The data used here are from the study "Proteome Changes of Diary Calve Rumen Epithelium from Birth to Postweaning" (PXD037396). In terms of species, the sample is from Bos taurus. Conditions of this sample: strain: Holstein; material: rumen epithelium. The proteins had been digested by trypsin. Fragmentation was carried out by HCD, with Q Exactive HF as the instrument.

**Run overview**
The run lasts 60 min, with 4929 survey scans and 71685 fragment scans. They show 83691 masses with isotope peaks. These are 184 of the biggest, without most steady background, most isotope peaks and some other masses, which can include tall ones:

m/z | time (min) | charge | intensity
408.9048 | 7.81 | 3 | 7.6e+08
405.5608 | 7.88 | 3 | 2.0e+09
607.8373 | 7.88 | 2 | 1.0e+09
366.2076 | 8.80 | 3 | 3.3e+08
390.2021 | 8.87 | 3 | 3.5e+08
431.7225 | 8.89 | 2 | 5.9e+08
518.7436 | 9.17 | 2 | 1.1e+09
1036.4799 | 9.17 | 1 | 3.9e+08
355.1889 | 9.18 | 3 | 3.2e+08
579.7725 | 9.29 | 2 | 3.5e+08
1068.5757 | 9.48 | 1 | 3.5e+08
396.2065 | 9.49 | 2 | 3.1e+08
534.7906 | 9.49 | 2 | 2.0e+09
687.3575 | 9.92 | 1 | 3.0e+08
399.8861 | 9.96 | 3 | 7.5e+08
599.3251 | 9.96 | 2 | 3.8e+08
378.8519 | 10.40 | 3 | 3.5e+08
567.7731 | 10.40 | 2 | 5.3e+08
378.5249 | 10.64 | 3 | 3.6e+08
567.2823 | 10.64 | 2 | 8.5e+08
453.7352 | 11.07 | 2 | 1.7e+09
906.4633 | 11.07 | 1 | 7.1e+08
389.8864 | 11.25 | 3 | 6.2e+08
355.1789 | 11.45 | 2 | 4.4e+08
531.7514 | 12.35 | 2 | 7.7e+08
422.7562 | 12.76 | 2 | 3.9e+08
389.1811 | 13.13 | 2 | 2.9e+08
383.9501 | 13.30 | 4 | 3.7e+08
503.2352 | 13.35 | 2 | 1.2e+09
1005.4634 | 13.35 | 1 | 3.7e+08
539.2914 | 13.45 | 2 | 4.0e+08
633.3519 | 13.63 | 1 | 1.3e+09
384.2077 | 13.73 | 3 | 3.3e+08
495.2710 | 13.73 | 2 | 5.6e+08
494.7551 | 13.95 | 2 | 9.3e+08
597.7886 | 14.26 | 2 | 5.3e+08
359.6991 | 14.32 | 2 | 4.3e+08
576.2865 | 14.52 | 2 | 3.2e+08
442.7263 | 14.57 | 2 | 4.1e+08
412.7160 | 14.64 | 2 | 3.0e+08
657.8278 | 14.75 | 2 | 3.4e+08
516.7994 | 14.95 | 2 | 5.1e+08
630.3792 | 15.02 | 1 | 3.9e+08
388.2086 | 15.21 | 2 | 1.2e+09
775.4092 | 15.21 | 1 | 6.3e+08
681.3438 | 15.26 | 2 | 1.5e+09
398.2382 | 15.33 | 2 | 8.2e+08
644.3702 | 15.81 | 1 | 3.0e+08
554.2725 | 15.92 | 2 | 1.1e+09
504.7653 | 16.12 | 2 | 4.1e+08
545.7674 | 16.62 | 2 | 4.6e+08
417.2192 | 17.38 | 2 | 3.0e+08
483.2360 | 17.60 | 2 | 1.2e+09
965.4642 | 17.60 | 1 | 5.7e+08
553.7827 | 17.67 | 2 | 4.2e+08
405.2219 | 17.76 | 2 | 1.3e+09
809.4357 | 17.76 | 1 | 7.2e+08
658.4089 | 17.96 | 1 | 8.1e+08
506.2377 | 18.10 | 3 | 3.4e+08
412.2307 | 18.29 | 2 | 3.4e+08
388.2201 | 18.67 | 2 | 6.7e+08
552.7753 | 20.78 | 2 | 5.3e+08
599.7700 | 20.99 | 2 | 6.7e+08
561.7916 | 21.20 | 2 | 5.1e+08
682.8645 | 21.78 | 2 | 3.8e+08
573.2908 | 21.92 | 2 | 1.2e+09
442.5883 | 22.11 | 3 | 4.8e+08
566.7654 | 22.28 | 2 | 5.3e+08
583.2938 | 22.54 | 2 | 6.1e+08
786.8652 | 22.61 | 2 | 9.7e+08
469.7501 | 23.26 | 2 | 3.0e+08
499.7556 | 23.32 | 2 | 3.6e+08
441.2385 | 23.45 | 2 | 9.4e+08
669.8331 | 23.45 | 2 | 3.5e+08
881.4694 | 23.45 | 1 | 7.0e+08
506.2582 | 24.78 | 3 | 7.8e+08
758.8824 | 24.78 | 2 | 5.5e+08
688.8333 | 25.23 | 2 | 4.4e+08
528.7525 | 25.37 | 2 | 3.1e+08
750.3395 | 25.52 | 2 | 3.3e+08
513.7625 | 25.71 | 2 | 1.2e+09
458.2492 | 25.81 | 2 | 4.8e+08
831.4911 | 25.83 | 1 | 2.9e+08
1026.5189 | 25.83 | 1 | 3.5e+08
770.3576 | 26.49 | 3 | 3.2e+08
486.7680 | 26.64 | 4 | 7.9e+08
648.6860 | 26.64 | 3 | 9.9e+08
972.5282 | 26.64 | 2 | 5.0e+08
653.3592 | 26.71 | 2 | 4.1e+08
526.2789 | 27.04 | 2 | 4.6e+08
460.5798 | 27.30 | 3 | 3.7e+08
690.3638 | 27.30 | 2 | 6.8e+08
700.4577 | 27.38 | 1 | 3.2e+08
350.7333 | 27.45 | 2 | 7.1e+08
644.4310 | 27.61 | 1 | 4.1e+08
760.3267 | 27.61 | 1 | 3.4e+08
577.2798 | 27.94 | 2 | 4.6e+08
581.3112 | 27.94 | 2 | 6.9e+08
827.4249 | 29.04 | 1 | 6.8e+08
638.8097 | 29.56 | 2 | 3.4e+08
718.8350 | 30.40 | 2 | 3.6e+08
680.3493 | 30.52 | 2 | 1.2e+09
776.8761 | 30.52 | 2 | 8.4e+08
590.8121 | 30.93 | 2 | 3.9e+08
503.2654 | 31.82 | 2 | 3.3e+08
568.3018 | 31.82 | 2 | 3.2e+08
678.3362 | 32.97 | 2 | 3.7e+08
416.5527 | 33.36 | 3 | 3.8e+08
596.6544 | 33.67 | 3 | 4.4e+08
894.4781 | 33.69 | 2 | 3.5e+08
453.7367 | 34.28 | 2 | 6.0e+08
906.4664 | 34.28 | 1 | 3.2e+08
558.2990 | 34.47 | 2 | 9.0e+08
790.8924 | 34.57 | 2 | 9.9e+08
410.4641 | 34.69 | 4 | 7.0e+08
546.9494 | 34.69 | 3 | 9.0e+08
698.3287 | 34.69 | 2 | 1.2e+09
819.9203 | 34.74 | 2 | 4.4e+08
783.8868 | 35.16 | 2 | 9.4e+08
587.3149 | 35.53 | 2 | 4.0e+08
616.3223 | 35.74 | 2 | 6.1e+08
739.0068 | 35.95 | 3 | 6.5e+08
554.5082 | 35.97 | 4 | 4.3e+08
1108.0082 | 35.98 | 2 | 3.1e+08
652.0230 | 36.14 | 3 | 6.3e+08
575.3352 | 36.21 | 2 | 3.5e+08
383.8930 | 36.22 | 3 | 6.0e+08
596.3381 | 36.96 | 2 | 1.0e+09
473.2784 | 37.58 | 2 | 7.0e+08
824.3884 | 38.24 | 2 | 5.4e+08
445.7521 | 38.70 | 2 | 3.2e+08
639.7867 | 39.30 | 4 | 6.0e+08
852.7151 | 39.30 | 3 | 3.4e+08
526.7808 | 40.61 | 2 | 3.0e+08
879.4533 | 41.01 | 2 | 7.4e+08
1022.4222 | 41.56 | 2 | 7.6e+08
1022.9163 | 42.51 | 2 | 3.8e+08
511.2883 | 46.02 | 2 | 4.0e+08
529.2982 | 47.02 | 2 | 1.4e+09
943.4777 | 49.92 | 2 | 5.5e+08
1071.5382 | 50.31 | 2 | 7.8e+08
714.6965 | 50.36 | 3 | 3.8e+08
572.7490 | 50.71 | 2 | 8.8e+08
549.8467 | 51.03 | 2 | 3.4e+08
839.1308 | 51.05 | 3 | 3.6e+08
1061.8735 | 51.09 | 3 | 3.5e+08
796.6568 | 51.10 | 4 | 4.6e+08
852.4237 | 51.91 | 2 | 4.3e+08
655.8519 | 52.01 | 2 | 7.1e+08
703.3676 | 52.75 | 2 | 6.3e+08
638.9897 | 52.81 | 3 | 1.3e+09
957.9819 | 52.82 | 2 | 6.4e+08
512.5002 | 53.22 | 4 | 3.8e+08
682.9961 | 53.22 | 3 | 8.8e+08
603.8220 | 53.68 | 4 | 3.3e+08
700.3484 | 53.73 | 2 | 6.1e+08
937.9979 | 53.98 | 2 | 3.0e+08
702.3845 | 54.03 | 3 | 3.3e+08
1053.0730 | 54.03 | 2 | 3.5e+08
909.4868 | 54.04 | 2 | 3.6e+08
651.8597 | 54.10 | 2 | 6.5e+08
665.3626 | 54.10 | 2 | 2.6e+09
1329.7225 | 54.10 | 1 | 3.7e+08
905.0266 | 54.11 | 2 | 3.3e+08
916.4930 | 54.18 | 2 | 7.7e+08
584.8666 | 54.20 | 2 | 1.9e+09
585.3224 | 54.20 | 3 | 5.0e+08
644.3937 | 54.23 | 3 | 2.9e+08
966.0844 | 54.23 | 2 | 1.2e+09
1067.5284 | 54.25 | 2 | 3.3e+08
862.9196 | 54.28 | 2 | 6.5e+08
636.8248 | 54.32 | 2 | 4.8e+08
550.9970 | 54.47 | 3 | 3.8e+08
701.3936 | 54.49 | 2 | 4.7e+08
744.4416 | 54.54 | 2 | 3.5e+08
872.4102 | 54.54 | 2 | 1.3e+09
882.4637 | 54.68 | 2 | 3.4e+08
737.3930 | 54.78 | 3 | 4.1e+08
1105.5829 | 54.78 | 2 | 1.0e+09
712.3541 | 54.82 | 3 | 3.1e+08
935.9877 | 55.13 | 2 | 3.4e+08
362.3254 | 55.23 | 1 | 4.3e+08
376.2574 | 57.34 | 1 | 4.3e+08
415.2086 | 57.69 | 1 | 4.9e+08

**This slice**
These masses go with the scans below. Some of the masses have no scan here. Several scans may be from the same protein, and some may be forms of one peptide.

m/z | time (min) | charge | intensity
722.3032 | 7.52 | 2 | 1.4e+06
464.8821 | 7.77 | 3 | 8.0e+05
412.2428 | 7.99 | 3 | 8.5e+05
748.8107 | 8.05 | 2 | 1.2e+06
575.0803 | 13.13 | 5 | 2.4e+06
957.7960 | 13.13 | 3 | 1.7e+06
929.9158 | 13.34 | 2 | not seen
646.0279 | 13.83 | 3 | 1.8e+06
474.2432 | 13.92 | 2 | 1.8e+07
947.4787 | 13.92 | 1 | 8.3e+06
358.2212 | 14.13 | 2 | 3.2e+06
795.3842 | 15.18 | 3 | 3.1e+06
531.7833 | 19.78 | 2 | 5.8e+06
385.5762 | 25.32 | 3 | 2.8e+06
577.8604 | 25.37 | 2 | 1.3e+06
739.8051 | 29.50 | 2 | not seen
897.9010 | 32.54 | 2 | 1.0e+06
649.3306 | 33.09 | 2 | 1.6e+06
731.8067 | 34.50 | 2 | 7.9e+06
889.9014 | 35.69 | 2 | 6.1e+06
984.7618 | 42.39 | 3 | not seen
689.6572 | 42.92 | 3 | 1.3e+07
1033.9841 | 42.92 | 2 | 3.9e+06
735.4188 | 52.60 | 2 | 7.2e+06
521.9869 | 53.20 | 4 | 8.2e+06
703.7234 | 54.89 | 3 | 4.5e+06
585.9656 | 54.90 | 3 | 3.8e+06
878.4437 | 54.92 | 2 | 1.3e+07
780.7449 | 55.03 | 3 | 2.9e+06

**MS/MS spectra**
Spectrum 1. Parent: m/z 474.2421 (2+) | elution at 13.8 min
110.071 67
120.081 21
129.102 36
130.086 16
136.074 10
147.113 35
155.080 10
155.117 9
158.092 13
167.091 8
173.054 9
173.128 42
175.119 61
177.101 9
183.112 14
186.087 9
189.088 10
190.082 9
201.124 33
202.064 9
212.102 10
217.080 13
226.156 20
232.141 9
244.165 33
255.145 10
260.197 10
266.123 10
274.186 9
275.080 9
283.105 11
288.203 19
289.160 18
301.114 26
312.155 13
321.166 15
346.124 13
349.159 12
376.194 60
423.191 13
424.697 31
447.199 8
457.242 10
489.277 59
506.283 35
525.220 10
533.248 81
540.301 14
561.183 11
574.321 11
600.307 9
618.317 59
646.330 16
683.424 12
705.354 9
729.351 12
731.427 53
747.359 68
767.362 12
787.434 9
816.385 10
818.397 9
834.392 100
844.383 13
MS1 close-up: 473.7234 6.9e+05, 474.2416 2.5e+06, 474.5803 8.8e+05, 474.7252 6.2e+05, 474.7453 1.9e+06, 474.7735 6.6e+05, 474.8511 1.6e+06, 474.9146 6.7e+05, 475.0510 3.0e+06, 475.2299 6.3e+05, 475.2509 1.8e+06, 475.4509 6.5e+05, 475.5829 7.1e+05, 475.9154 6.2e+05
Assignments: 175.12 is y1 +R; 232.14 is y2 +G; 289.16 is y3 +G; 376.19 is y4 +S; 489.28 is y5 +L; 618.32 is y6 +E; 747.36 is y7 +E; 834.39 is y8 +S; 201.12 is b2 +LS; 158.09 is y1-NH3; 600.31 is y6-H2O; 729.35 is y7-H2O; 816.39 is y8-H2O; 183.11 is b2-H2O; 312.16 is b3-H2O; 173.13 is a2; 189.09 is int. SE-CO; 217.08 is int. SE; 346.12 is int. SEE
Sequence: LSEELSGGR - fairly high

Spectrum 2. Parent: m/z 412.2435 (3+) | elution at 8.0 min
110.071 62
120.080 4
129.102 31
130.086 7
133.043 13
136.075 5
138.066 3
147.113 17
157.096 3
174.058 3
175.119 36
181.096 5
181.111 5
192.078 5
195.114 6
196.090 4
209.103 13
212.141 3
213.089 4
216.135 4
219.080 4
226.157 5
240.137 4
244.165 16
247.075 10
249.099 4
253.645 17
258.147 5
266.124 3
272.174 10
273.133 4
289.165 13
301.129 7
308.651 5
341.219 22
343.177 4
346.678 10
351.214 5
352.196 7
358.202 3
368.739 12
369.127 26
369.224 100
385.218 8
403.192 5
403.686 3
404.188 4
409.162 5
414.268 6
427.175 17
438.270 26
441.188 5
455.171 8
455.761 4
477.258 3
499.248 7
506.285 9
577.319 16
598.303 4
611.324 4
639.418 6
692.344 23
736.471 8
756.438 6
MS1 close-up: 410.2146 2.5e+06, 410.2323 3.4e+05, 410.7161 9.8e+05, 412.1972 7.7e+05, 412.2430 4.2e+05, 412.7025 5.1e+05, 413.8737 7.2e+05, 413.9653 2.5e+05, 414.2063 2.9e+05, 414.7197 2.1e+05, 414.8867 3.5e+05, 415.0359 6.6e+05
Assignments: 147.11 is y1 +K; 414.27 is y4 +PVA; 639.42 is y6 +PK; 736.47 is y7 +P; 368.74 is y7^2; 499.25 is b5; 129.10 is y1-H2O; 130.09 is y1-NH3
Sequence: ASKPDPPKPVAK - medium

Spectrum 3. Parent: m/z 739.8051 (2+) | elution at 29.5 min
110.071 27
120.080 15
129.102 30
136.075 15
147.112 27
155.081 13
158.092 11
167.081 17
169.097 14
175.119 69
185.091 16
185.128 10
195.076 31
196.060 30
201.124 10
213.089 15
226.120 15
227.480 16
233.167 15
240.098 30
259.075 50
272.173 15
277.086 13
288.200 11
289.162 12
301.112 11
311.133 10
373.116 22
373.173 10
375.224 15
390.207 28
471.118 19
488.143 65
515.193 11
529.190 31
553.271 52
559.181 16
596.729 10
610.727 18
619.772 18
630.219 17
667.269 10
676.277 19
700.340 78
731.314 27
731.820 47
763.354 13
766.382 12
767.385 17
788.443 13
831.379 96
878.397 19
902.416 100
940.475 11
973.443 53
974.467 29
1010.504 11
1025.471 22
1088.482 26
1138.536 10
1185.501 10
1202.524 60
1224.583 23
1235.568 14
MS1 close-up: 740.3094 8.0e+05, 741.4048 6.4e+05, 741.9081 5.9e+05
Assignments: 175.12 is y1 +R; 289.16 is y2 +N; 390.21 is y3 +T; 553.27 is y4 +Y; 700.34 is y5 +F; 831.38 is y6 +M; 902.42 is y7 +A; 973.44 is y8 +A; 1088.48 is y9 +D; 1202.52 is y10 +N; 277.09 is b2 +EM[Oxidation]; 158.09 is y1-NH3; 1185.50 is y10-NH3; 213.09 is b2-CH4SO; 259.08 is b2-H2O; 373.12 is b3-H2O; 488.14 is b4-H2O; 559.18 is b5-H2O; 630.22 is b6-H2O; 301.11 is int. NDA; 120.08 is F immonium; 136.08 is Y immonium
Sequence: EM[Oxidation]NDAAMFYTNR - high

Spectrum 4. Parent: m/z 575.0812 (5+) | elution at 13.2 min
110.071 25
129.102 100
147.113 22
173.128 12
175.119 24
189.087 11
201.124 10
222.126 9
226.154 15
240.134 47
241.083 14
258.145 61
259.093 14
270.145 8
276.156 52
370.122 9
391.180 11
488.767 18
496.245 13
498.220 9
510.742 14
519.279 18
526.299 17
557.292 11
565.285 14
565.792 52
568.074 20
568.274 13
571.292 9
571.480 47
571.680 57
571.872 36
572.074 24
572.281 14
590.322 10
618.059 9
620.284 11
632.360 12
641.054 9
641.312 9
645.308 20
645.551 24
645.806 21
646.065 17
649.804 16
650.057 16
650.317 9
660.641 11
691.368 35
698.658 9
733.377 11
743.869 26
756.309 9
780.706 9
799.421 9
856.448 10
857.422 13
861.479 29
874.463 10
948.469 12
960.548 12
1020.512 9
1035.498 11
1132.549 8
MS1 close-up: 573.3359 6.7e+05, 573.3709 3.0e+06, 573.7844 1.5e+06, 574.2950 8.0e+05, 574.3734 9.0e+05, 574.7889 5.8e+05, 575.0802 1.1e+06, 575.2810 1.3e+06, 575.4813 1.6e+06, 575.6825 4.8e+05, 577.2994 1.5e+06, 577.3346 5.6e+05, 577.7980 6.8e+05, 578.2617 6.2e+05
Assignments: 147.11 is y1 +K; 276.16 is y2 +E; 391.18 is y3 +D; 519.28 is y4 +K; 632.36 is y5 +L; 874.46 is y7 +NQ; 1132.55 is y9 +EE; 743.87 is y13^2; 496.25 is y13^3; 856.45 is y15^2 +PK; 571.29 is y15^3; 258.15 is b2 +EK; 129.10 is y1-H2O; 857.42 is y7-NH3; 240.13 is b2-H2O; 498.22 is b4-H2O; 756.31 is b6-H2O; 571.48 is p-H2O^5; 571.68 is p-NH3^5
Sequence: EKEEEEEEKPKPGSIEENQLKDEK - fairly high

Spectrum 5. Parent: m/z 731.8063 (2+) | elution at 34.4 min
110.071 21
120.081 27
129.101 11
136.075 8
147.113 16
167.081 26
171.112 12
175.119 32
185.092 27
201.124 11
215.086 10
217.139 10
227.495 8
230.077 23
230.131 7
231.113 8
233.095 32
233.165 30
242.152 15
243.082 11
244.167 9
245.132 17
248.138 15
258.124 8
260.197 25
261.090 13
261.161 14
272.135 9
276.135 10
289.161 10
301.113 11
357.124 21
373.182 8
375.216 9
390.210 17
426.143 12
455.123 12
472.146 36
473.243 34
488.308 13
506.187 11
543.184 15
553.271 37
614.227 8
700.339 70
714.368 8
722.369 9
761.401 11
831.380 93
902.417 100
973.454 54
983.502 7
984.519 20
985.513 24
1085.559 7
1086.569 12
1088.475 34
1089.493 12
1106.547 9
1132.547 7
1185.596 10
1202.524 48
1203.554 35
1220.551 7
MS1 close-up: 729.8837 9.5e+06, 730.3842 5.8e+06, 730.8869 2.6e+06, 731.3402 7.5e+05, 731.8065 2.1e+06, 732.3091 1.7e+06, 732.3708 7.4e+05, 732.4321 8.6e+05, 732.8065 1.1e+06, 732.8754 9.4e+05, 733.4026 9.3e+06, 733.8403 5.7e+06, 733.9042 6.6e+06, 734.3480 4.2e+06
Relative to scan 3, the neutral mass is about 16.00 Da lighter. Shared peaks include scan 3's y3, y4, y5, y6, y7, y8, y9 and y10. Moved by the same mass: scan 3's b2 to 261.09.
Assignments: 175.12 is y1 +R; 289.16 is y2 +N; 390.21 is y3 +T; 553.27 is y4 +Y; 700.34 is y5 +F; 831.38 is y6 +M; 902.42 is y7 +A; 973.45 is y8 +A; 1088.48 is y9 +D; 1202.52 is y10 +N; 261.09 is b2 +EM; 272.14 is y2-NH3; 373.18 is y3-NH3; 243.08 is b2-H2O; 357.12 is b3-H2O; 472.15 is b4-H2O; 543.18 is b5-H2O; 614.23 is b6-H2O; 233.10 is a2; 230.08 is int. ND; 301.11 is int. NDA; 120.08 is F immonium; 136.08 is Y immonium
Sequence: EMNDAAMFYTNR - high

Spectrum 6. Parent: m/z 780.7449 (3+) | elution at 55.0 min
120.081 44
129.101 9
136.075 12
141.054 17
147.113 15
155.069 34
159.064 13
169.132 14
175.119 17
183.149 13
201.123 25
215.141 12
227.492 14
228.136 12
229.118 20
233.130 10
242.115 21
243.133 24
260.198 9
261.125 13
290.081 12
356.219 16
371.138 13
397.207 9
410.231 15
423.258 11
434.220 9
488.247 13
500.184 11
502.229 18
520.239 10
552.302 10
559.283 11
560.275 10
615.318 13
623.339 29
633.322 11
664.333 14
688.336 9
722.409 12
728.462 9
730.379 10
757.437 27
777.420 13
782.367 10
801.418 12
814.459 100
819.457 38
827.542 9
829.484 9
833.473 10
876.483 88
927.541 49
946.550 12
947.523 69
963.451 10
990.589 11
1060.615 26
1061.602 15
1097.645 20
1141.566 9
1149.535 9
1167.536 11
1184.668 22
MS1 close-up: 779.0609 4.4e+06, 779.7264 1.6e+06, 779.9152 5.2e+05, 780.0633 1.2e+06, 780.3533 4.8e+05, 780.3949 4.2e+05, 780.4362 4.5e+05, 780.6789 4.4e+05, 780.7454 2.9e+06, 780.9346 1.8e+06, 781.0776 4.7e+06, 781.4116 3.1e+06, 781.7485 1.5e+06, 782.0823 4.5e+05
Assignments: 147.11 is y1 +K; 260.20 is y2 +L; 423.26 is y3 +Y; 552.30 is y4 +E; 623.34 is y5 +A; 722.41 is y6 +V; 819.46 is y7 +P; 410.23 is y7^2; 876.48 is y8 +G; 947.52 is y9 +A; 1060.62 is y10 +L; 520.24 is b5; 1167.54 is b11; 129.10 is y1-H2O; 242.12 is b3-H2O; 502.23 is b5-H2O; 1149.54 is b11-H2O; 397.21 is int. PVAE; 488.25 is int. PYVQ; 559.28 is int. PYVQA; 120.08 is F immonium; 136.08 is Y immonium
Sequence: GTTPYVQAFDSLLAGPVAEYLK - high

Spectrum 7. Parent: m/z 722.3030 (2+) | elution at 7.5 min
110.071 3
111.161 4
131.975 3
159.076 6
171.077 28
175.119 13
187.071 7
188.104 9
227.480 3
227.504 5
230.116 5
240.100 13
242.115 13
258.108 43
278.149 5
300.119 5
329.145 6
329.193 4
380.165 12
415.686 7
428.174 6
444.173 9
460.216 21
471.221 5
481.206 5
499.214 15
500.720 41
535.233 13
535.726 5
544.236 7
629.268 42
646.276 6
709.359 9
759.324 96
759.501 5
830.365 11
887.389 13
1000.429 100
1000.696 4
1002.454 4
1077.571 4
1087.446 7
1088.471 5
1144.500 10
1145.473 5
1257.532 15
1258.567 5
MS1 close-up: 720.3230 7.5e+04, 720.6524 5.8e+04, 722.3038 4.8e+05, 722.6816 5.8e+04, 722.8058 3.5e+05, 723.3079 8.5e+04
Assignments: 175.12 is y1 +R; 460.22 is y4 +P[Oxidation]GD; 646.28 is y6 +GE; 759.32 is y7 +P[Oxidation]; 380.17 is y7^2; 830.37 is y8 +A; 415.69 is y8^2; 887.39 is y9 +G; 1000.43 is y10 +P[Oxidation]; 500.72 is y10^2; 544.24 is y11^2 +S; 1144.50 is y12 +G; 1257.53 is y13 +P[Oxidation]; 629.27 is y13^2; 187.07 is b2 +GE; 300.12 is b3 +P[Oxidation]; 444.17 is b5 +GS; 535.23 is y11-H2O^2; 535.73 is y11-NH3^2; 159.08 is a2; 171.08 is int. P[Oxidation]G; 240.10 is int. P[Oxidation]GS-H2O; 242.12 is int. P[Oxidation]GA; 258.11 is int. P[Oxidation]GS; 329.15 is int. SP[Oxidation]GA; 499.21 is int. P[Oxidation]GSP[Oxidation]GA
Sequence: GEP[Oxidation]GSP[Oxidation]GAP[Oxidation]GEP[Oxidation]GDR - medium

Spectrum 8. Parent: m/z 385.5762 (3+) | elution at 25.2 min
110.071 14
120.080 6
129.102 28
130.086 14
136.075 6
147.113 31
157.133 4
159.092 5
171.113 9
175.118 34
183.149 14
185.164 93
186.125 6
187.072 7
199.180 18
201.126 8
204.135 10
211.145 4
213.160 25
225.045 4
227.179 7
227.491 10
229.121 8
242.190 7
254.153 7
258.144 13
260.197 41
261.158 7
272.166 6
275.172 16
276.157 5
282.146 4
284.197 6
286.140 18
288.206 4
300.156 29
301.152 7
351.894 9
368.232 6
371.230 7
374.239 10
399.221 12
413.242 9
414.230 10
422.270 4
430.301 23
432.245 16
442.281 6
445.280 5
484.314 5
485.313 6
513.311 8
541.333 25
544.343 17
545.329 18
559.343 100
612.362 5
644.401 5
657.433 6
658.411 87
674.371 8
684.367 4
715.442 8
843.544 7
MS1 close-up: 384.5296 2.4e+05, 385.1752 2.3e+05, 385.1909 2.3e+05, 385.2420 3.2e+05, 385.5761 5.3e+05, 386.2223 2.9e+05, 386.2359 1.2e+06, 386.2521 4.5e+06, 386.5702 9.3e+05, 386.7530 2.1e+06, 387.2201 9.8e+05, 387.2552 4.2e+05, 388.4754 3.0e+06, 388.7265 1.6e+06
Assignments: 147.11 is y1 +K; 204.14 is y2 +G; 275.17 is y3 +A; 374.24 is y4 +V; 715.44 is y7 +VEL; 843.54 is y8 +K; 422.27 is y8^2; 351.89 is y10^3 +PI; 129.10 is y1-H2O; 130.09 is y1-NH3; 186.13 is y2-H2O; 258.14 is y3-NH3; 171.11 is a2; 284.20 is a3
Sequence: TPIKVELVAGK - fairly high

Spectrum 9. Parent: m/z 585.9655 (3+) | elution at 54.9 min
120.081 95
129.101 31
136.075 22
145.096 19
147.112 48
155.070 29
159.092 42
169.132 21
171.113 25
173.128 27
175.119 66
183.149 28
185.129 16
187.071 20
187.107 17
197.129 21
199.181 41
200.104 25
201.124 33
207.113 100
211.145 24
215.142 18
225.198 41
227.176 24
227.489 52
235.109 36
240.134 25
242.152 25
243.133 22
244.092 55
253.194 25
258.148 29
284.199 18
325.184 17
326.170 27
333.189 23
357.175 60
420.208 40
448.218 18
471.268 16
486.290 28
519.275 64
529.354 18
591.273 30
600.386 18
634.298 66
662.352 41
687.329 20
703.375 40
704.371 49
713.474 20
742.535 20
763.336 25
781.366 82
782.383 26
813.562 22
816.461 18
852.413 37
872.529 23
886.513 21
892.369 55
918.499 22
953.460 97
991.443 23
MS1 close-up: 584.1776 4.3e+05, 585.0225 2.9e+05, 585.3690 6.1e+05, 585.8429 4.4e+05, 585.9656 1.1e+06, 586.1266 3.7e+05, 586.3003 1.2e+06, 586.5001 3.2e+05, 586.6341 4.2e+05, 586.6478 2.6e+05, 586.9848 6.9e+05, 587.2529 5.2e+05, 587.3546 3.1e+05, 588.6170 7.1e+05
Assignments: 147.11 is y1 +K; 420.21 is y4 +GSE; 519.28 is y5 +V; 634.30 is y6 +D; 781.37 is y7 +F; 852.41 is y8 +A; 953.46 is y9 +T; 235.11 is b2 +SF; 591.27 is b5 +LEN; 704.37 is b6 +L; 129.10 is y1-H2O; 258.15 is y2-H2O; 687.33 is b6-NH3; 207.11 is a2; 357.18 is int. LEN; 120.08 is F immonium
Sequence: SFLENLVTAFDVGSEK - high

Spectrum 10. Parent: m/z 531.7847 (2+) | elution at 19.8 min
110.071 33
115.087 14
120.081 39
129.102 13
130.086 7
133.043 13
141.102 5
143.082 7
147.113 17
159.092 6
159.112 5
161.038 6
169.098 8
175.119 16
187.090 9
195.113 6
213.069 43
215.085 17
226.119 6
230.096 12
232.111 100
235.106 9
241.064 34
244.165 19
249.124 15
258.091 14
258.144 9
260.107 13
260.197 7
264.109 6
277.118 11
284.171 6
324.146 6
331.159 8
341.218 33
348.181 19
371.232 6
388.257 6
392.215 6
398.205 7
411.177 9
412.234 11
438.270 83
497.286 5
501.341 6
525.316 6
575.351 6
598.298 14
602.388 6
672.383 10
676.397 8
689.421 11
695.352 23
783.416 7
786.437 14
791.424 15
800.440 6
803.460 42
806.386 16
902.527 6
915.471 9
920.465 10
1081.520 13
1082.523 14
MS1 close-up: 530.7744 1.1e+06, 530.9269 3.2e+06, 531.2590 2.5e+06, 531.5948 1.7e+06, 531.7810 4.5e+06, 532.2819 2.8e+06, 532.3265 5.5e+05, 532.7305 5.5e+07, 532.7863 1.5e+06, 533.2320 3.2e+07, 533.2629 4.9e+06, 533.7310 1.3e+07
Assignments: 147.11 is y1 +K; 260.20 is y2 +I; 388.26 is y3 +Q; 501.34 is y4 +L; 602.39 is y5 +T; 689.42 is y6 +S; 803.46 is y7 +N; 902.53 is y8 +V; 260.11 is b2 +C[Carbamidomethyl]V; 129.10 is y1-H2O; 130.09 is y1-NH3; 371.23 is y3-NH3; 786.44 is y7-NH3; 133.04 is a1; 232.11 is a2
Sequence: C[Carbamidomethyl]VNSTLQIK - high

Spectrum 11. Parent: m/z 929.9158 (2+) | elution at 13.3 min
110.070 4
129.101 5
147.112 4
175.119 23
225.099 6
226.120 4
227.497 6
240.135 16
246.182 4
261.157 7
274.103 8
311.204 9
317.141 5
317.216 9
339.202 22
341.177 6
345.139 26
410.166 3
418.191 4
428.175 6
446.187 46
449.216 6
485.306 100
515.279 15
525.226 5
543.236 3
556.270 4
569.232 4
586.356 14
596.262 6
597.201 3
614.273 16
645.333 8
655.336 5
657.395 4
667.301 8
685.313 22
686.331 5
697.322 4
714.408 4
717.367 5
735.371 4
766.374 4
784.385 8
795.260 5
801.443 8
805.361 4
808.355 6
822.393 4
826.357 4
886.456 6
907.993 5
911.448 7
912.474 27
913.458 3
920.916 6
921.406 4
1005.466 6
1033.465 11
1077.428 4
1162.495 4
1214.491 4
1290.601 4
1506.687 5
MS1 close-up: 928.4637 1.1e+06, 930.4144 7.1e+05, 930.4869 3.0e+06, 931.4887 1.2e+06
Assignments: 147.11 is y1 +K; 261.16 is y2 +N; 449.22 is y4 +GM; 645.33 is y6 +PV; 805.36 is y7 +C[Carbamidomethyl]; 1033.47 is y9 +PM; 1162.50 is y10 +E; 1290.60 is y11 +K; 1506.69 is y13 +TD; 225.10 is b2 +HS; 569.23 is b5 +QTD; 697.32 is b6 +K; 826.36 is b7 +E; 1214.49 is b10 +PMC[Carbamidomethyl]; 129.10 is y1-H2O; 808.36 is b7-H2O; 920.92 is p-H2O^2; 921.41 is p-NH3^2; 110.07 is H immonium
Sequence: HSQTDKEPMC[Carbamidomethyl]PVGMNK - high

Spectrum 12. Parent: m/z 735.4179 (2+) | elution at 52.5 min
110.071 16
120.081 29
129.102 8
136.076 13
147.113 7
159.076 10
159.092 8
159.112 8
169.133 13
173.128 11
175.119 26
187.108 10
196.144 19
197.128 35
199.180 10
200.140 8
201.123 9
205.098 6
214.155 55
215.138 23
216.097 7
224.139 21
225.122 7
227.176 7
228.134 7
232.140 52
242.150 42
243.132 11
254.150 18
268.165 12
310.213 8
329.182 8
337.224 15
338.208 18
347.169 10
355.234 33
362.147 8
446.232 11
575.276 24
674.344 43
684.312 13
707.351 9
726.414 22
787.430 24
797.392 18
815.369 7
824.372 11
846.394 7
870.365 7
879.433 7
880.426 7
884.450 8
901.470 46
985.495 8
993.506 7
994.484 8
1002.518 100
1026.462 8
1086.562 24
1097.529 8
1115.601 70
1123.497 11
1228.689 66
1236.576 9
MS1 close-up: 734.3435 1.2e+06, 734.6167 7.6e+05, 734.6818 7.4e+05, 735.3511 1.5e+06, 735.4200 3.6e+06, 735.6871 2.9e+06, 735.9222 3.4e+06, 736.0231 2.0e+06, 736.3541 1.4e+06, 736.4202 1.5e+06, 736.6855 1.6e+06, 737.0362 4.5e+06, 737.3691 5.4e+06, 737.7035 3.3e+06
Assignments: 175.12 is y1 +R; 232.14 is y2 +G; 347.17 is y3 +D; 446.23 is y4 +V; 575.28 is y5 +E; 674.34 is y6 +V; 787.43 is y7 +L; 901.47 is y8 +N; 1002.52 is y9 +T; 1115.60 is y10 +L; 1228.69 is y11 +L; 242.15 is b2 +QL; 355.23 is b3 +L; 884.45 is y8-NH3; 985.50 is y9-NH3; 224.14 is b2-H2O; 225.12 is b2-NH3; 337.22 is b3-H2O; 338.21 is b3-NH3; 214.16 is a2; 726.41 is p-H2O^2; 197.13 is int. LT-H2O; 199.18 is int. LL-CO; 200.14 is int. NL-CO; 215.14 is int. LT; 216.10 is int. TN; 227.18 is int. LL; 228.13 is int. NL; 329.18 is int. LTN
Sequence: QLLLTNLVEVDGR - high

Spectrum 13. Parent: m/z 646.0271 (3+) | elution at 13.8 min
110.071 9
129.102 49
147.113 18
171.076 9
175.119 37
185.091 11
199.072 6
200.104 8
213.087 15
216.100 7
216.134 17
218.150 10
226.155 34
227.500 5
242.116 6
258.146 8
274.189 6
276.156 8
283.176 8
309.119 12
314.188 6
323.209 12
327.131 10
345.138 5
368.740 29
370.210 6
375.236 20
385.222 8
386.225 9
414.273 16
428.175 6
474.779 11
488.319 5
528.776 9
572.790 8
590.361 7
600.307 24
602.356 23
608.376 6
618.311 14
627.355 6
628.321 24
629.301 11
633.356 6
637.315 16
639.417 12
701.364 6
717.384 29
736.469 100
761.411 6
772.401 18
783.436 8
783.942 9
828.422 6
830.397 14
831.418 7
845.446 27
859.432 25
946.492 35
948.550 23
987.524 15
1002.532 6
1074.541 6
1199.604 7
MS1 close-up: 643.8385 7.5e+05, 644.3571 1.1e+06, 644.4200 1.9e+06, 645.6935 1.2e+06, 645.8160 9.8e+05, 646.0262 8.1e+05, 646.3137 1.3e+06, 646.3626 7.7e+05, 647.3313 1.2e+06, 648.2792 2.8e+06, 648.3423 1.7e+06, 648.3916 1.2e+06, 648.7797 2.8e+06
Assignments: 147.11 is y1 +K; 218.15 is y2 +A; 414.27 is y4 +PV; 639.42 is y6 +PK; 736.47 is y7 +P; 368.74 is y7^2; 948.55 is y9 +PD; 474.78 is y9^2; 783.44 is y15^2; 242.12 is b3 +SGP; 370.21 is b4 +K; 701.36 is b7 +PFS; 772.40 is b8 +A; 859.43 is b9 +S; 987.52 is b10 +K; 1199.60 is b12 +PD; 600.31 is b12^2; 761.41 is b15^2 +PPK; 129.10 is y1-H2O; 283.18 is int. GPK; 323.21 is int. PKP; 783.94 is y15^2 iso1
Sequence: SGPKPFSASKPDPPKPVAK picked at isotope +1 - high

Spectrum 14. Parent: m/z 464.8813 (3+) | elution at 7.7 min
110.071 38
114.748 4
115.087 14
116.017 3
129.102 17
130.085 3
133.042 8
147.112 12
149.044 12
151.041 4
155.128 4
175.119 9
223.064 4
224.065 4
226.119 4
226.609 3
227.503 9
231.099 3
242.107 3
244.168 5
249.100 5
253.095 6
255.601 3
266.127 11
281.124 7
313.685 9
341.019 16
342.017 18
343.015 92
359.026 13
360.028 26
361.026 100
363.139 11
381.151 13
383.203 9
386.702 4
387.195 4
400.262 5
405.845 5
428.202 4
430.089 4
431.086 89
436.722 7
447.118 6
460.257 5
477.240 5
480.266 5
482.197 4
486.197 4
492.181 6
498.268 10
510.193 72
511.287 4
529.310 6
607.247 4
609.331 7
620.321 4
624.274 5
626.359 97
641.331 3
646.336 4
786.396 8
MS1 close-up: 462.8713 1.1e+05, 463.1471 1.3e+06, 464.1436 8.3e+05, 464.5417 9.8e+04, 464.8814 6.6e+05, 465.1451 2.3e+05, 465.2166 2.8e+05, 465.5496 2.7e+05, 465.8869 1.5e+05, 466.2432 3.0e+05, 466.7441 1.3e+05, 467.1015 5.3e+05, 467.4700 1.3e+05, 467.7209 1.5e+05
Assignments: 147.11 is y1 +K; 244.17 is y2 +P; 400.26 is y3 +R; 529.31 is y4 +E; 626.36 is y5 +P; 313.69 is y5^2; 786.40 is y6 +C[Carbamidomethyl]; 266.13 is b2 +HQ; 381.15 is b3 +D; 510.19 is b4 +E; 255.60 is b4^2; 607.25 is b5 +P; 129.10 is y1-H2O; 130.09 is y1-NH3; 609.33 is y5-NH3; 249.10 is b2-NH3; 363.14 is b3-H2O; 492.18 is b4-H2O; 482.20 is a4; 383.20 is int. PER; 110.07 is H immonium; 133.04 is C(cam) immonium
Sequence: HQDEPC[Carbamidomethyl]PERPK - high

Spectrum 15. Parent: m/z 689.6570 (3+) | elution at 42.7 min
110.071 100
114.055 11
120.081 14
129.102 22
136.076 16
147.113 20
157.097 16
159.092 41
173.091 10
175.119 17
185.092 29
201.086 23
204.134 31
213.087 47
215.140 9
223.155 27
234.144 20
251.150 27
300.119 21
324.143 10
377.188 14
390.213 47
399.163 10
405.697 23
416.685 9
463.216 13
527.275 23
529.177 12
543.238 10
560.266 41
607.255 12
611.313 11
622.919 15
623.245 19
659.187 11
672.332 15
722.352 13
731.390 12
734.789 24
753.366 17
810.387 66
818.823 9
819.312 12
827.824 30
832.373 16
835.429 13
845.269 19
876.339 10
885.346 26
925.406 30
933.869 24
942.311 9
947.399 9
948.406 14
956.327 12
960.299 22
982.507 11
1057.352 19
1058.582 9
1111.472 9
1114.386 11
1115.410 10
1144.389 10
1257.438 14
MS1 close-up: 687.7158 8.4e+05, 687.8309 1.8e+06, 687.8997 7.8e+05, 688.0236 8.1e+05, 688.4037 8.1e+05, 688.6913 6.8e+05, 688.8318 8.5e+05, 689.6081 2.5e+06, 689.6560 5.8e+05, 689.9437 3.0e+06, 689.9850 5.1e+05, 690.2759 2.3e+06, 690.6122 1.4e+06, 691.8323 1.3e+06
Assignments: 147.11 is y1 +K; 234.14 is y2 +S; 463.22 is y4 +ND; 560.27 is y5 +P; 948.41 is y8 +C[Carbamidomethyl]ID; 543.24 is y9^2 +H; 251.15 is b2 +HL; 722.35 is b6; 835.43 is b7 +L; 982.51 is b8 +F; 129.10 is y1-H2O; 223.16 is a2; 110.07 is H immonium; 120.08 is F immonium
Sequence: HLNEIDLFHC[Carbamidomethyl]IDPNDSK - high

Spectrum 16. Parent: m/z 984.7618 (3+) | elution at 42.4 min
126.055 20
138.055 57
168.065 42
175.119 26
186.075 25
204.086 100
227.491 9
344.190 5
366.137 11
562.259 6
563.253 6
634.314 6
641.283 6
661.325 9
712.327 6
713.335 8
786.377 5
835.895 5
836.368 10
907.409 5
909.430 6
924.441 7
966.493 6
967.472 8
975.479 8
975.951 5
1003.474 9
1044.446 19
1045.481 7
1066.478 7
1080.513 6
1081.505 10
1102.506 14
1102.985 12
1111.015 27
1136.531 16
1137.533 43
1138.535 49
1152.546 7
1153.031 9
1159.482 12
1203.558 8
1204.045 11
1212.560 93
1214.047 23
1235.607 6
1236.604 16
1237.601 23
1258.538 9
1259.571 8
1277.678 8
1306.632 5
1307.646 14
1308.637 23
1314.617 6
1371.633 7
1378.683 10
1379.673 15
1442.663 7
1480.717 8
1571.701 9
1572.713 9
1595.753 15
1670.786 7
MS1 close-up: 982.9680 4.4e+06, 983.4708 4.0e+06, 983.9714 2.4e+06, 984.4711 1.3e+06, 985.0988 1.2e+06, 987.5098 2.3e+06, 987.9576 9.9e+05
Assignments: 175.12 is y1 +R; 836.37 is y6; 907.41 is y7 +A; 1044.45 is y8 +H; 1159.48 is y9 +D; 1258.54 is y10 +V; 1371.63 is y11 +L; 1442.66 is y12 +A; 1571.70 is y13 +E; 1670.79 is y14 +V; 835.90 is y14^2; 909.43 is y15^2 +F; 1003.47 is y17^2 +ST; 1314.62 is b12; 713.34 is y12-NH3^2; 138.06 is ox HexNAc fragment; 168.07 is ox HexNAc-2H2O; 186.08 is ox HexNAc-H2O; 204.09 is ox HexNAc; 366.14 is ox HexHexNAc; 1111.02 is Y0^2; 1212.56 is Y1^2; 1572.71 is y13 iso1
Sequence: TN[Glycan:HexNAc2Hex2]STFVEALVDHAKEEC[Carbamidomethyl]DR picked at isotope +1 - fairly high

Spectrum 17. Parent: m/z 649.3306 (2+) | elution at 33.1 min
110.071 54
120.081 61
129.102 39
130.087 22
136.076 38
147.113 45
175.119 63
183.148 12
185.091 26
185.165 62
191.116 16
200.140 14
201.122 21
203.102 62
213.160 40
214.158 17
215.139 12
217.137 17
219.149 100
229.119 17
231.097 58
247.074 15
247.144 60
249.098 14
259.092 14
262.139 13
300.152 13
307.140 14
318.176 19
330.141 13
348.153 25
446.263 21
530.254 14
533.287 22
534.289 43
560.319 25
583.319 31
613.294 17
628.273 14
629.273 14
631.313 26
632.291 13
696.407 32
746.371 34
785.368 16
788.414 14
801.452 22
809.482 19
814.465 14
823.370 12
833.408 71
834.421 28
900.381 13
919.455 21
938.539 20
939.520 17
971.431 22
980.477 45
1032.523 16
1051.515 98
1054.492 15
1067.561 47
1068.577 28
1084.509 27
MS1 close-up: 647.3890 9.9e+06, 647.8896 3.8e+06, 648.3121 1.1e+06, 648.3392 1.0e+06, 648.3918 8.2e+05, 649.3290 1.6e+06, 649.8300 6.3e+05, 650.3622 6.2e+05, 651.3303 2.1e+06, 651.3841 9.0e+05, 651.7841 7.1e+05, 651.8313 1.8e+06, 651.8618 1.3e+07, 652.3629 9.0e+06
Assignments: 147.11 is y1 +K; 262.14 is y2 +D; 446.26 is y4 +AL; 583.32 is y5 +H; 696.41 is y6 +L; 809.48 is y7 +I; 938.54 is y8 +E; 1067.56 is y9 +E; 534.29 is y9^2; 231.10 is b2 +TE; 129.10 is y1-H2O; 130.09 is y1-NH3; 203.10 is a2; 110.07 is H immonium
Sequence: TEEEILHALDK - high

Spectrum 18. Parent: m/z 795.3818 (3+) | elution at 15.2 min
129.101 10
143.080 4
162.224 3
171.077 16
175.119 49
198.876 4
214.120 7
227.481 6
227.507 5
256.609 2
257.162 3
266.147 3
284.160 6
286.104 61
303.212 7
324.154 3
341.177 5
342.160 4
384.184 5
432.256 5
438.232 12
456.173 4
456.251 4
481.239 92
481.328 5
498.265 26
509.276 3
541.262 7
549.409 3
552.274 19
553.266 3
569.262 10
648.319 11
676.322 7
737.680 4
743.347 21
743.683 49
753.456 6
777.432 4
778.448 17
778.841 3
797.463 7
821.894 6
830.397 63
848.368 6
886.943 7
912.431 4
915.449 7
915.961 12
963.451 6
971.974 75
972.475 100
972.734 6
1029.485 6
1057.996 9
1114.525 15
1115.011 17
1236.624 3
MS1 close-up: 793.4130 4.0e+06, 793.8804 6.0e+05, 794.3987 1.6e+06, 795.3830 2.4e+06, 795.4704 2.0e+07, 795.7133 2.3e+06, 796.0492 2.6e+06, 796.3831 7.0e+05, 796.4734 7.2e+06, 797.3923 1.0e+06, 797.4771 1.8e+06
Assignments: 175.12 is y1 +R; 303.21 is y2 +K; 432.26 is y3 +E; 676.32 is y5 +ED; 848.37 is y7 +GD; 830.40 is y15^2; 886.94 is y16^2 +L; 915.45 is y17^2 +G; 971.97 is y18^2 +P[Oxidation]; 1029.49 is y19^2 +D; 1058.00 is y20^2 +G; 1114.53 is y21^2 +P[Oxidation]; 743.35 is y21^3; 821.89 is y15-NH3^2; 963.45 is y18-NH3^2; 129.10 is a2; 143.08 is int. P[Oxidation]G-CO; 171.08 is int. P[Oxidation]G; 284.16 is int. P[Oxidation]GL; 286.10 is int. P[Oxidation]GD; 456.17 is int. P[Oxidation]GDP[Oxidation]G; 743.68 is y21^3 iso1; 972.48 is y18^2 iso1
Sequence: GVP[Oxidation]GDP[Oxidation]GLP[Oxidation]GRP[Oxidation]GTTIGDEDEKR - medium

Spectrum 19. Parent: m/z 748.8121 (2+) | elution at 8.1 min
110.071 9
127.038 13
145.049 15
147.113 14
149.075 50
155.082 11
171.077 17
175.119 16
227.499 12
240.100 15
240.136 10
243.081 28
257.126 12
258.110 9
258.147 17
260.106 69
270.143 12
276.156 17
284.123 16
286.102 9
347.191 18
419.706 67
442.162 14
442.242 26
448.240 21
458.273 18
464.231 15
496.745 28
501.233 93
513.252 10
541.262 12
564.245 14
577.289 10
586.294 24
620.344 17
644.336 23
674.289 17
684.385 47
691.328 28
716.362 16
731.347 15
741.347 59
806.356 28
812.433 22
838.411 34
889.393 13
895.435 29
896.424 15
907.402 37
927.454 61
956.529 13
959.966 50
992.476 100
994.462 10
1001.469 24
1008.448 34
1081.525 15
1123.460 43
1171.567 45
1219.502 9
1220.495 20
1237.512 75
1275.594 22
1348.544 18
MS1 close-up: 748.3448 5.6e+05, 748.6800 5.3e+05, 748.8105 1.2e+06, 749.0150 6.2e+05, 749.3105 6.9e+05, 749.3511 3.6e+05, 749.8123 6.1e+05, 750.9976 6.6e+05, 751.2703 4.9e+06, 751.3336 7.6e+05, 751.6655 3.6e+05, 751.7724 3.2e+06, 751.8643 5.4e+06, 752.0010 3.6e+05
Assignments: 147.11 is y1 +K; 276.16 is y2 +E; 347.19 is y3 +A; 448.24 is y4 +T; 577.29 is y5 +E; 691.33 is y6 +N; 806.36 is y7 +D; 907.40 is y8 +T; 1008.45 is y9 +T; 1123.46 is y10 +D; 1237.51 is y11 +N; 260.11 is b2 +MQ; 258.15 is y2-H2O; 674.29 is y6-NH3; 889.39 is y8-H2O; 1219.50 is y11-H2O; 1220.50 is y11-NH3; 1348.54 is y12-NH3; 243.08 is b2-NH3
Sequence: MQNDTTDNETAEK - high

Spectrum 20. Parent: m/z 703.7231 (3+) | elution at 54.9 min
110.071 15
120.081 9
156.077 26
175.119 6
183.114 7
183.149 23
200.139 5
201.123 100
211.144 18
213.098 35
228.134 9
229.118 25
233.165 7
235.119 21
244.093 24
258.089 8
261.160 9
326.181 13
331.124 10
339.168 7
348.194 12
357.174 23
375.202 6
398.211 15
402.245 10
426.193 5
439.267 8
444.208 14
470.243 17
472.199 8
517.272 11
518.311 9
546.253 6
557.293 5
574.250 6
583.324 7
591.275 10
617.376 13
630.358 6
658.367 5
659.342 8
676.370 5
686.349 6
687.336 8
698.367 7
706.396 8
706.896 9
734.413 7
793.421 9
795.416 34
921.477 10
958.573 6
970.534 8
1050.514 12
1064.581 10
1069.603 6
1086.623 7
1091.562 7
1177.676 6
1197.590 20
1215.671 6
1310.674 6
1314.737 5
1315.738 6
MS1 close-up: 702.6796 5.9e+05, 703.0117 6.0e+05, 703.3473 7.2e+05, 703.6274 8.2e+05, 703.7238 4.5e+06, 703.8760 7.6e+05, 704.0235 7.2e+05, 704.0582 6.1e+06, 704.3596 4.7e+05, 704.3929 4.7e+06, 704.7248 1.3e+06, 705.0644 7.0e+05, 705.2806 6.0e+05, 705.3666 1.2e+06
Assignments: 156.08 is y1 +H; 213.10 is y2 +G; 326.18 is y3 +I; 439.27 is y4 +L; 398.21 is y7^2 +PC[Carbamidomethyl]V; 1064.58 is y10 +GLV; 1177.68 is y11 +L; 229.12 is b2 +DL; 357.17 is b3 +Q; 472.20 is b4 +D; 698.37 is b6 +LL; 795.42 is b7 +P; 1215.67 is b11; 1314.74 is b12 +V; 706.40 is b13^2 +P; 339.17 is b3-H2O; 201.12 is a2; 444.21 is a4; 183.15 is int. LP-CO; 211.14 is int. LP; 235.12 is int. PH; 244.09 is int. QD; 258.09 is int. PC[Carbamidomethyl]; 470.24 is int. LVPC[Carbamidomethyl]; 583.32 is int. PC[Carbamidomethyl]VLI; 617.38 is int. PHLGLV; 110.07 is H immonium; 706.90 is b13^2 iso1; 1315.74 is b12 iso1
Sequence: DLQDLLPHLGLVPC[Carbamidomethyl]VLIGH - high

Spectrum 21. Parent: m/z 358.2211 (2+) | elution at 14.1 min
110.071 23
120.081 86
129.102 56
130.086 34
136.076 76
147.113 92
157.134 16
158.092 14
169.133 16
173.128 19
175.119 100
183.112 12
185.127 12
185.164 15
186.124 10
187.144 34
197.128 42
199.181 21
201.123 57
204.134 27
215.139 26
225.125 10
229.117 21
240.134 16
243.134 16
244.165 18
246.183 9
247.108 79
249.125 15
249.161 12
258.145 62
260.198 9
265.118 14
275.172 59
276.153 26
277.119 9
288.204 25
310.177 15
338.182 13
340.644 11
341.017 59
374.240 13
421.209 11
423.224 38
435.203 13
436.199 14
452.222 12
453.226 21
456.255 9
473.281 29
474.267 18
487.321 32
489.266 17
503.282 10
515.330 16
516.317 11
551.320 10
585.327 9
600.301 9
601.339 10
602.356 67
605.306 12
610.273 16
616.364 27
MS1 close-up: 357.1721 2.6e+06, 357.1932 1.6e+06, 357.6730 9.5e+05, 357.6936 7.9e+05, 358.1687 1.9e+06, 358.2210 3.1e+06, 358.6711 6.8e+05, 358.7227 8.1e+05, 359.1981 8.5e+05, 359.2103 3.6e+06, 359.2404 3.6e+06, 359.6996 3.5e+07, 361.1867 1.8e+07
Relative to scan 8, the neutral mass is about 439.28 Da lighter. Recurring here: that scan's y1, y2, y3 and y4.
Assignments: 147.11 is y1 +K; 204.13 is y2 +G; 275.17 is y3 +A; 374.24 is y4 +V; 487.32 is y5 +L; 244.17 is y5^2; 616.36 is y6 +E; 229.12 is b2 +VE; 129.10 is y1-H2O; 130.09 is y1-NH3; 186.12 is y2-H2O; 258.15 is y3-NH3; 551.32 is b6-H2O; 201.12 is a2
Sequence: VELVAGK - high

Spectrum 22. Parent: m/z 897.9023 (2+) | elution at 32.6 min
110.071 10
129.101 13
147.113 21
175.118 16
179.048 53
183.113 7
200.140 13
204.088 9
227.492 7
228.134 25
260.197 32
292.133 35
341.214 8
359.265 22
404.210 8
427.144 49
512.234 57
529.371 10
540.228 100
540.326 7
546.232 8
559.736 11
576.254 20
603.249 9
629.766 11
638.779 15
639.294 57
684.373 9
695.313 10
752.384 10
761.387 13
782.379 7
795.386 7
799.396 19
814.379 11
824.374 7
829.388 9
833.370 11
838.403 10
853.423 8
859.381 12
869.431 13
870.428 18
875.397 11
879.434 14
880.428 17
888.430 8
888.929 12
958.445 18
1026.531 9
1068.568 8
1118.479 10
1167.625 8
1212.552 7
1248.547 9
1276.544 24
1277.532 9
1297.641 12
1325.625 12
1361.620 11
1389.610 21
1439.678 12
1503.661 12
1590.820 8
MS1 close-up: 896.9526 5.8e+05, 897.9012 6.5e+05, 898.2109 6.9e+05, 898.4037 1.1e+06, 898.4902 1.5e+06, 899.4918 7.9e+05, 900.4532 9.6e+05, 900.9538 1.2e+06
Assignments: 179.05 is y1 +C[Carbamidomethyl]; 292.13 is y2 +L; 576.25 is b5; 859.38 is b8 +PGE; 958.45 is b9 +V; 1118.48 is b10 +C[Carbamidomethyl]; 559.74 is b10^2; 603.25 is b11^2 +S; 1276.54 is b12 +A; 638.78 is b12^2; 1389.61 is b13 +L; 695.31 is b13^2; 1503.66 is b14 +N; 629.77 is b12-H2O^2; 1325.63 is b13-CH4SO; 1248.55 is a12; 1361.62 is a13
Sequence: GQM[Oxidation]SRPGEVC[Carbamidomethyl]SALNLC[Carbamidomethyl] - fairly high; or GQMSRP[Oxidation]GEVC[Carbamidomethyl]SALNLC[Carbamidomethyl] - very low

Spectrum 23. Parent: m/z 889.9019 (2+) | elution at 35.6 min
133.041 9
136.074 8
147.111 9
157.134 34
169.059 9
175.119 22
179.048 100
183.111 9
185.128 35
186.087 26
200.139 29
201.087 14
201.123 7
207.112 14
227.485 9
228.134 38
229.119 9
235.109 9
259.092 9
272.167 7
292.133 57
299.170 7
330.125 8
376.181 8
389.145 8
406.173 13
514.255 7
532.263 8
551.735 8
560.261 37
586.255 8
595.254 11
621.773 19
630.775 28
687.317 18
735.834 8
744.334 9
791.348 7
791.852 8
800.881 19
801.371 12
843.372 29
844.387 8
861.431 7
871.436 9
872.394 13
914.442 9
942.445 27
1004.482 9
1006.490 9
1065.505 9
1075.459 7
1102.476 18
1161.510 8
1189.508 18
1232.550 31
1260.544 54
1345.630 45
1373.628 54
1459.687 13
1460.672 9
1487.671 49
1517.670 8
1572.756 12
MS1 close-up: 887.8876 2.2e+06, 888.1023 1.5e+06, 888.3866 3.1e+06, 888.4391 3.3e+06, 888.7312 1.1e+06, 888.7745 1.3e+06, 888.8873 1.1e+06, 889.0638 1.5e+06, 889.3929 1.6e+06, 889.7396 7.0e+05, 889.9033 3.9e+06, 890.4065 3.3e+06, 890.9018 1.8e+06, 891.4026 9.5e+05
Relative to scan 22, the neutral mass is about 16.00 Da lighter. Recurring here: that scan's y1 and y2. Shifted by that mass, divided by the ion's charge: that scan's b5 to 560.26, b8 to 843.37, b9 to 942.45, b10 to 1102.48, b10^2 to 551.74.
Assignments: 179.05 is y1 +C[Carbamidomethyl]; 292.13 is y2 +L; 406.17 is y3 +N; 186.09 is b2 +GQ; 560.26 is b5 +MSR; 843.37 is b8 +PGE; 942.45 is b9 +V; 1102.48 is b10 +C[Carbamidomethyl]; 551.74 is b10^2; 1189.51 is b11 +S; 595.25 is b11^2; 1260.54 is b12 +A; 630.78 is b12^2; 1373.63 is b13 +L; 687.32 is b13^2; 1487.67 is b14 +N; 744.33 is b14^2; 800.88 is b15^2 +L; 389.15 is y3-NH3; 169.06 is b2-NH3; 586.26 is b11-H2O^2; 621.77 is b12-H2O^2; 532.26 is a5; 1161.51 is a11; 1232.55 is a12; 1345.63 is a13; 157.13 is int. AL-CO; 185.13 is int. AL; 200.14 is int. LN-CO; 201.12 is int. EV-CO; 228.13 is int. LN; 229.12 is int. EV; 299.17 is int. ALN; 133.04 is C(cam) immonium
Sequence: GQMSRPGEVC[Carbamidomethyl]SALNLC[Carbamidomethyl] - high

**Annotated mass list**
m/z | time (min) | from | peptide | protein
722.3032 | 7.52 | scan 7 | GEP[Oxidation]GSP[Oxidation]GAP[Oxidation]GEP[Oxidation]GDR (uncertain) | COL4A2, if the peptide is right
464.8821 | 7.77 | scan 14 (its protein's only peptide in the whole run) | HQDEPC[Carbamidomethyl]PERPK | CEP170B (rests on one peptide)
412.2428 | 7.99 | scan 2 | ASKPDPPKPVAK (uncertain) | CAP1, if the peptide is right
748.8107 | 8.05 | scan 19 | MQNDTTDNETAEK | L-caldesmon (Q8HYY3)
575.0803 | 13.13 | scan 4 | EKEEEEEEKPKPGSIEENQLKDEK | L-caldesmon (Q8HYY3)
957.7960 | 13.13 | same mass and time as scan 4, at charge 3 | EKEEEEEEKPKPGSIEENQLKDEK | L-caldesmon (Q8HYY3)
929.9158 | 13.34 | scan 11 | HSQTDKEPMC[Carbamidomethyl]PVGMNK | COL4A2
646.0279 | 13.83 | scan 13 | SGPKPFSASKPDPPKPVAK picked at isotope +1 | CAP1
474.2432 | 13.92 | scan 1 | LSEELSGGR | ACTR3
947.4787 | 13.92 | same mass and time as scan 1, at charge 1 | LSEELSGGR | ACTR3
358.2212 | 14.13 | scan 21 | VELVAGK | MLLT6
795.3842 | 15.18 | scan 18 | GVP[Oxidation]GDP[Oxidation]GLP[Oxidation]GRP[Oxidation]GTTIGDEDEKR (uncertain) | COL4A2, if the peptide is right
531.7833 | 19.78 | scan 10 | C[Carbamidomethyl]VNSTLQIK | CAP1
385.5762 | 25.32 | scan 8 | TPIKVELVAGK | MLLT6
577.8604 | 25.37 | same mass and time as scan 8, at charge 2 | TPIKVELVAGK | MLLT6
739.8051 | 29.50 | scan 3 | EM[Oxidation]NDAAMFYTNR | CAP1
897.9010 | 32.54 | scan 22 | GQM[Oxidation]SRPGEVC[Carbamidomethyl]SALNLC[Carbamidomethyl] (site uncertain) | a variant or close relative of PSAP
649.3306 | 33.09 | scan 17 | TEEEILHALDK | PSAP
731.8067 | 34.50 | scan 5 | EMNDAAMFYTNR | CAP1
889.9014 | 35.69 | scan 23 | GQMSRPGEVC[Carbamidomethyl]SALNLC[Carbamidomethyl] | a variant or close relative of PSAP
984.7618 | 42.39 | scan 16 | TN[Glycan:HexNAc2Hex2]STFVEALVDHAKEEC[Carbamidomethyl]DR picked at isotope +1 | PSAP
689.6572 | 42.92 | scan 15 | HLNEIDLFHC[Carbamidomethyl]IDPNDSK | PTGES3
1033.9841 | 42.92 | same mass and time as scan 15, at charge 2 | HLNEIDLFHC[Carbamidomethyl]IDPNDSK | PTGES3
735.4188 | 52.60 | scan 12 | QLLLTNLVEVDGR | ABHD11
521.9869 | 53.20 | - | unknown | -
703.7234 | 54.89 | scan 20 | DLQDLLPHLGLVPC[Carbamidomethyl]VLIGH | ABHD11
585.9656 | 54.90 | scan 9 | SFLENLVTAFDVGSEK | COL14A1
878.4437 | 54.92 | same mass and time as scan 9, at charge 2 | SFLENLVTAFDVGSEK | COL14A1
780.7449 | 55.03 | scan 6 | GTTPYVQAFDSLLAGPVAEYLK | CAP1

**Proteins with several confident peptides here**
- Scans 3, 5, 6, 10 and 13: 4 peptides of Adenylyl cyclase-associated protein 1 (CAP1, Q3SYV4). These scans cover residues 39-60, 156-167, 295-313 and 353-361 of its 472 residues. Scan 2 may belong here too.
- Scans 4 and 19: 2 peptides of L-caldesmon (Q8HYY3). These scans cover residues 137-149 and 189-212 of its 535 residues.
- Scans 8 and 21: 2 peptides of MLLT6, PHD finger containing (MLLT6, F1MLY5). These scans cover residues 1111-1121 of its 1193 residues.
- Scans 12 and 20: 2 peptides of sn-1-specific diacylglycerol lipase ABHD11 (ABHD11, Q3SZ73). These scans cover residues 110-128 and 205-217 of its 303 residues.
- Scans 16, 17, 22 and 23: 3 peptides of Prosaposin (PSAP, P26779) or of its close relatives.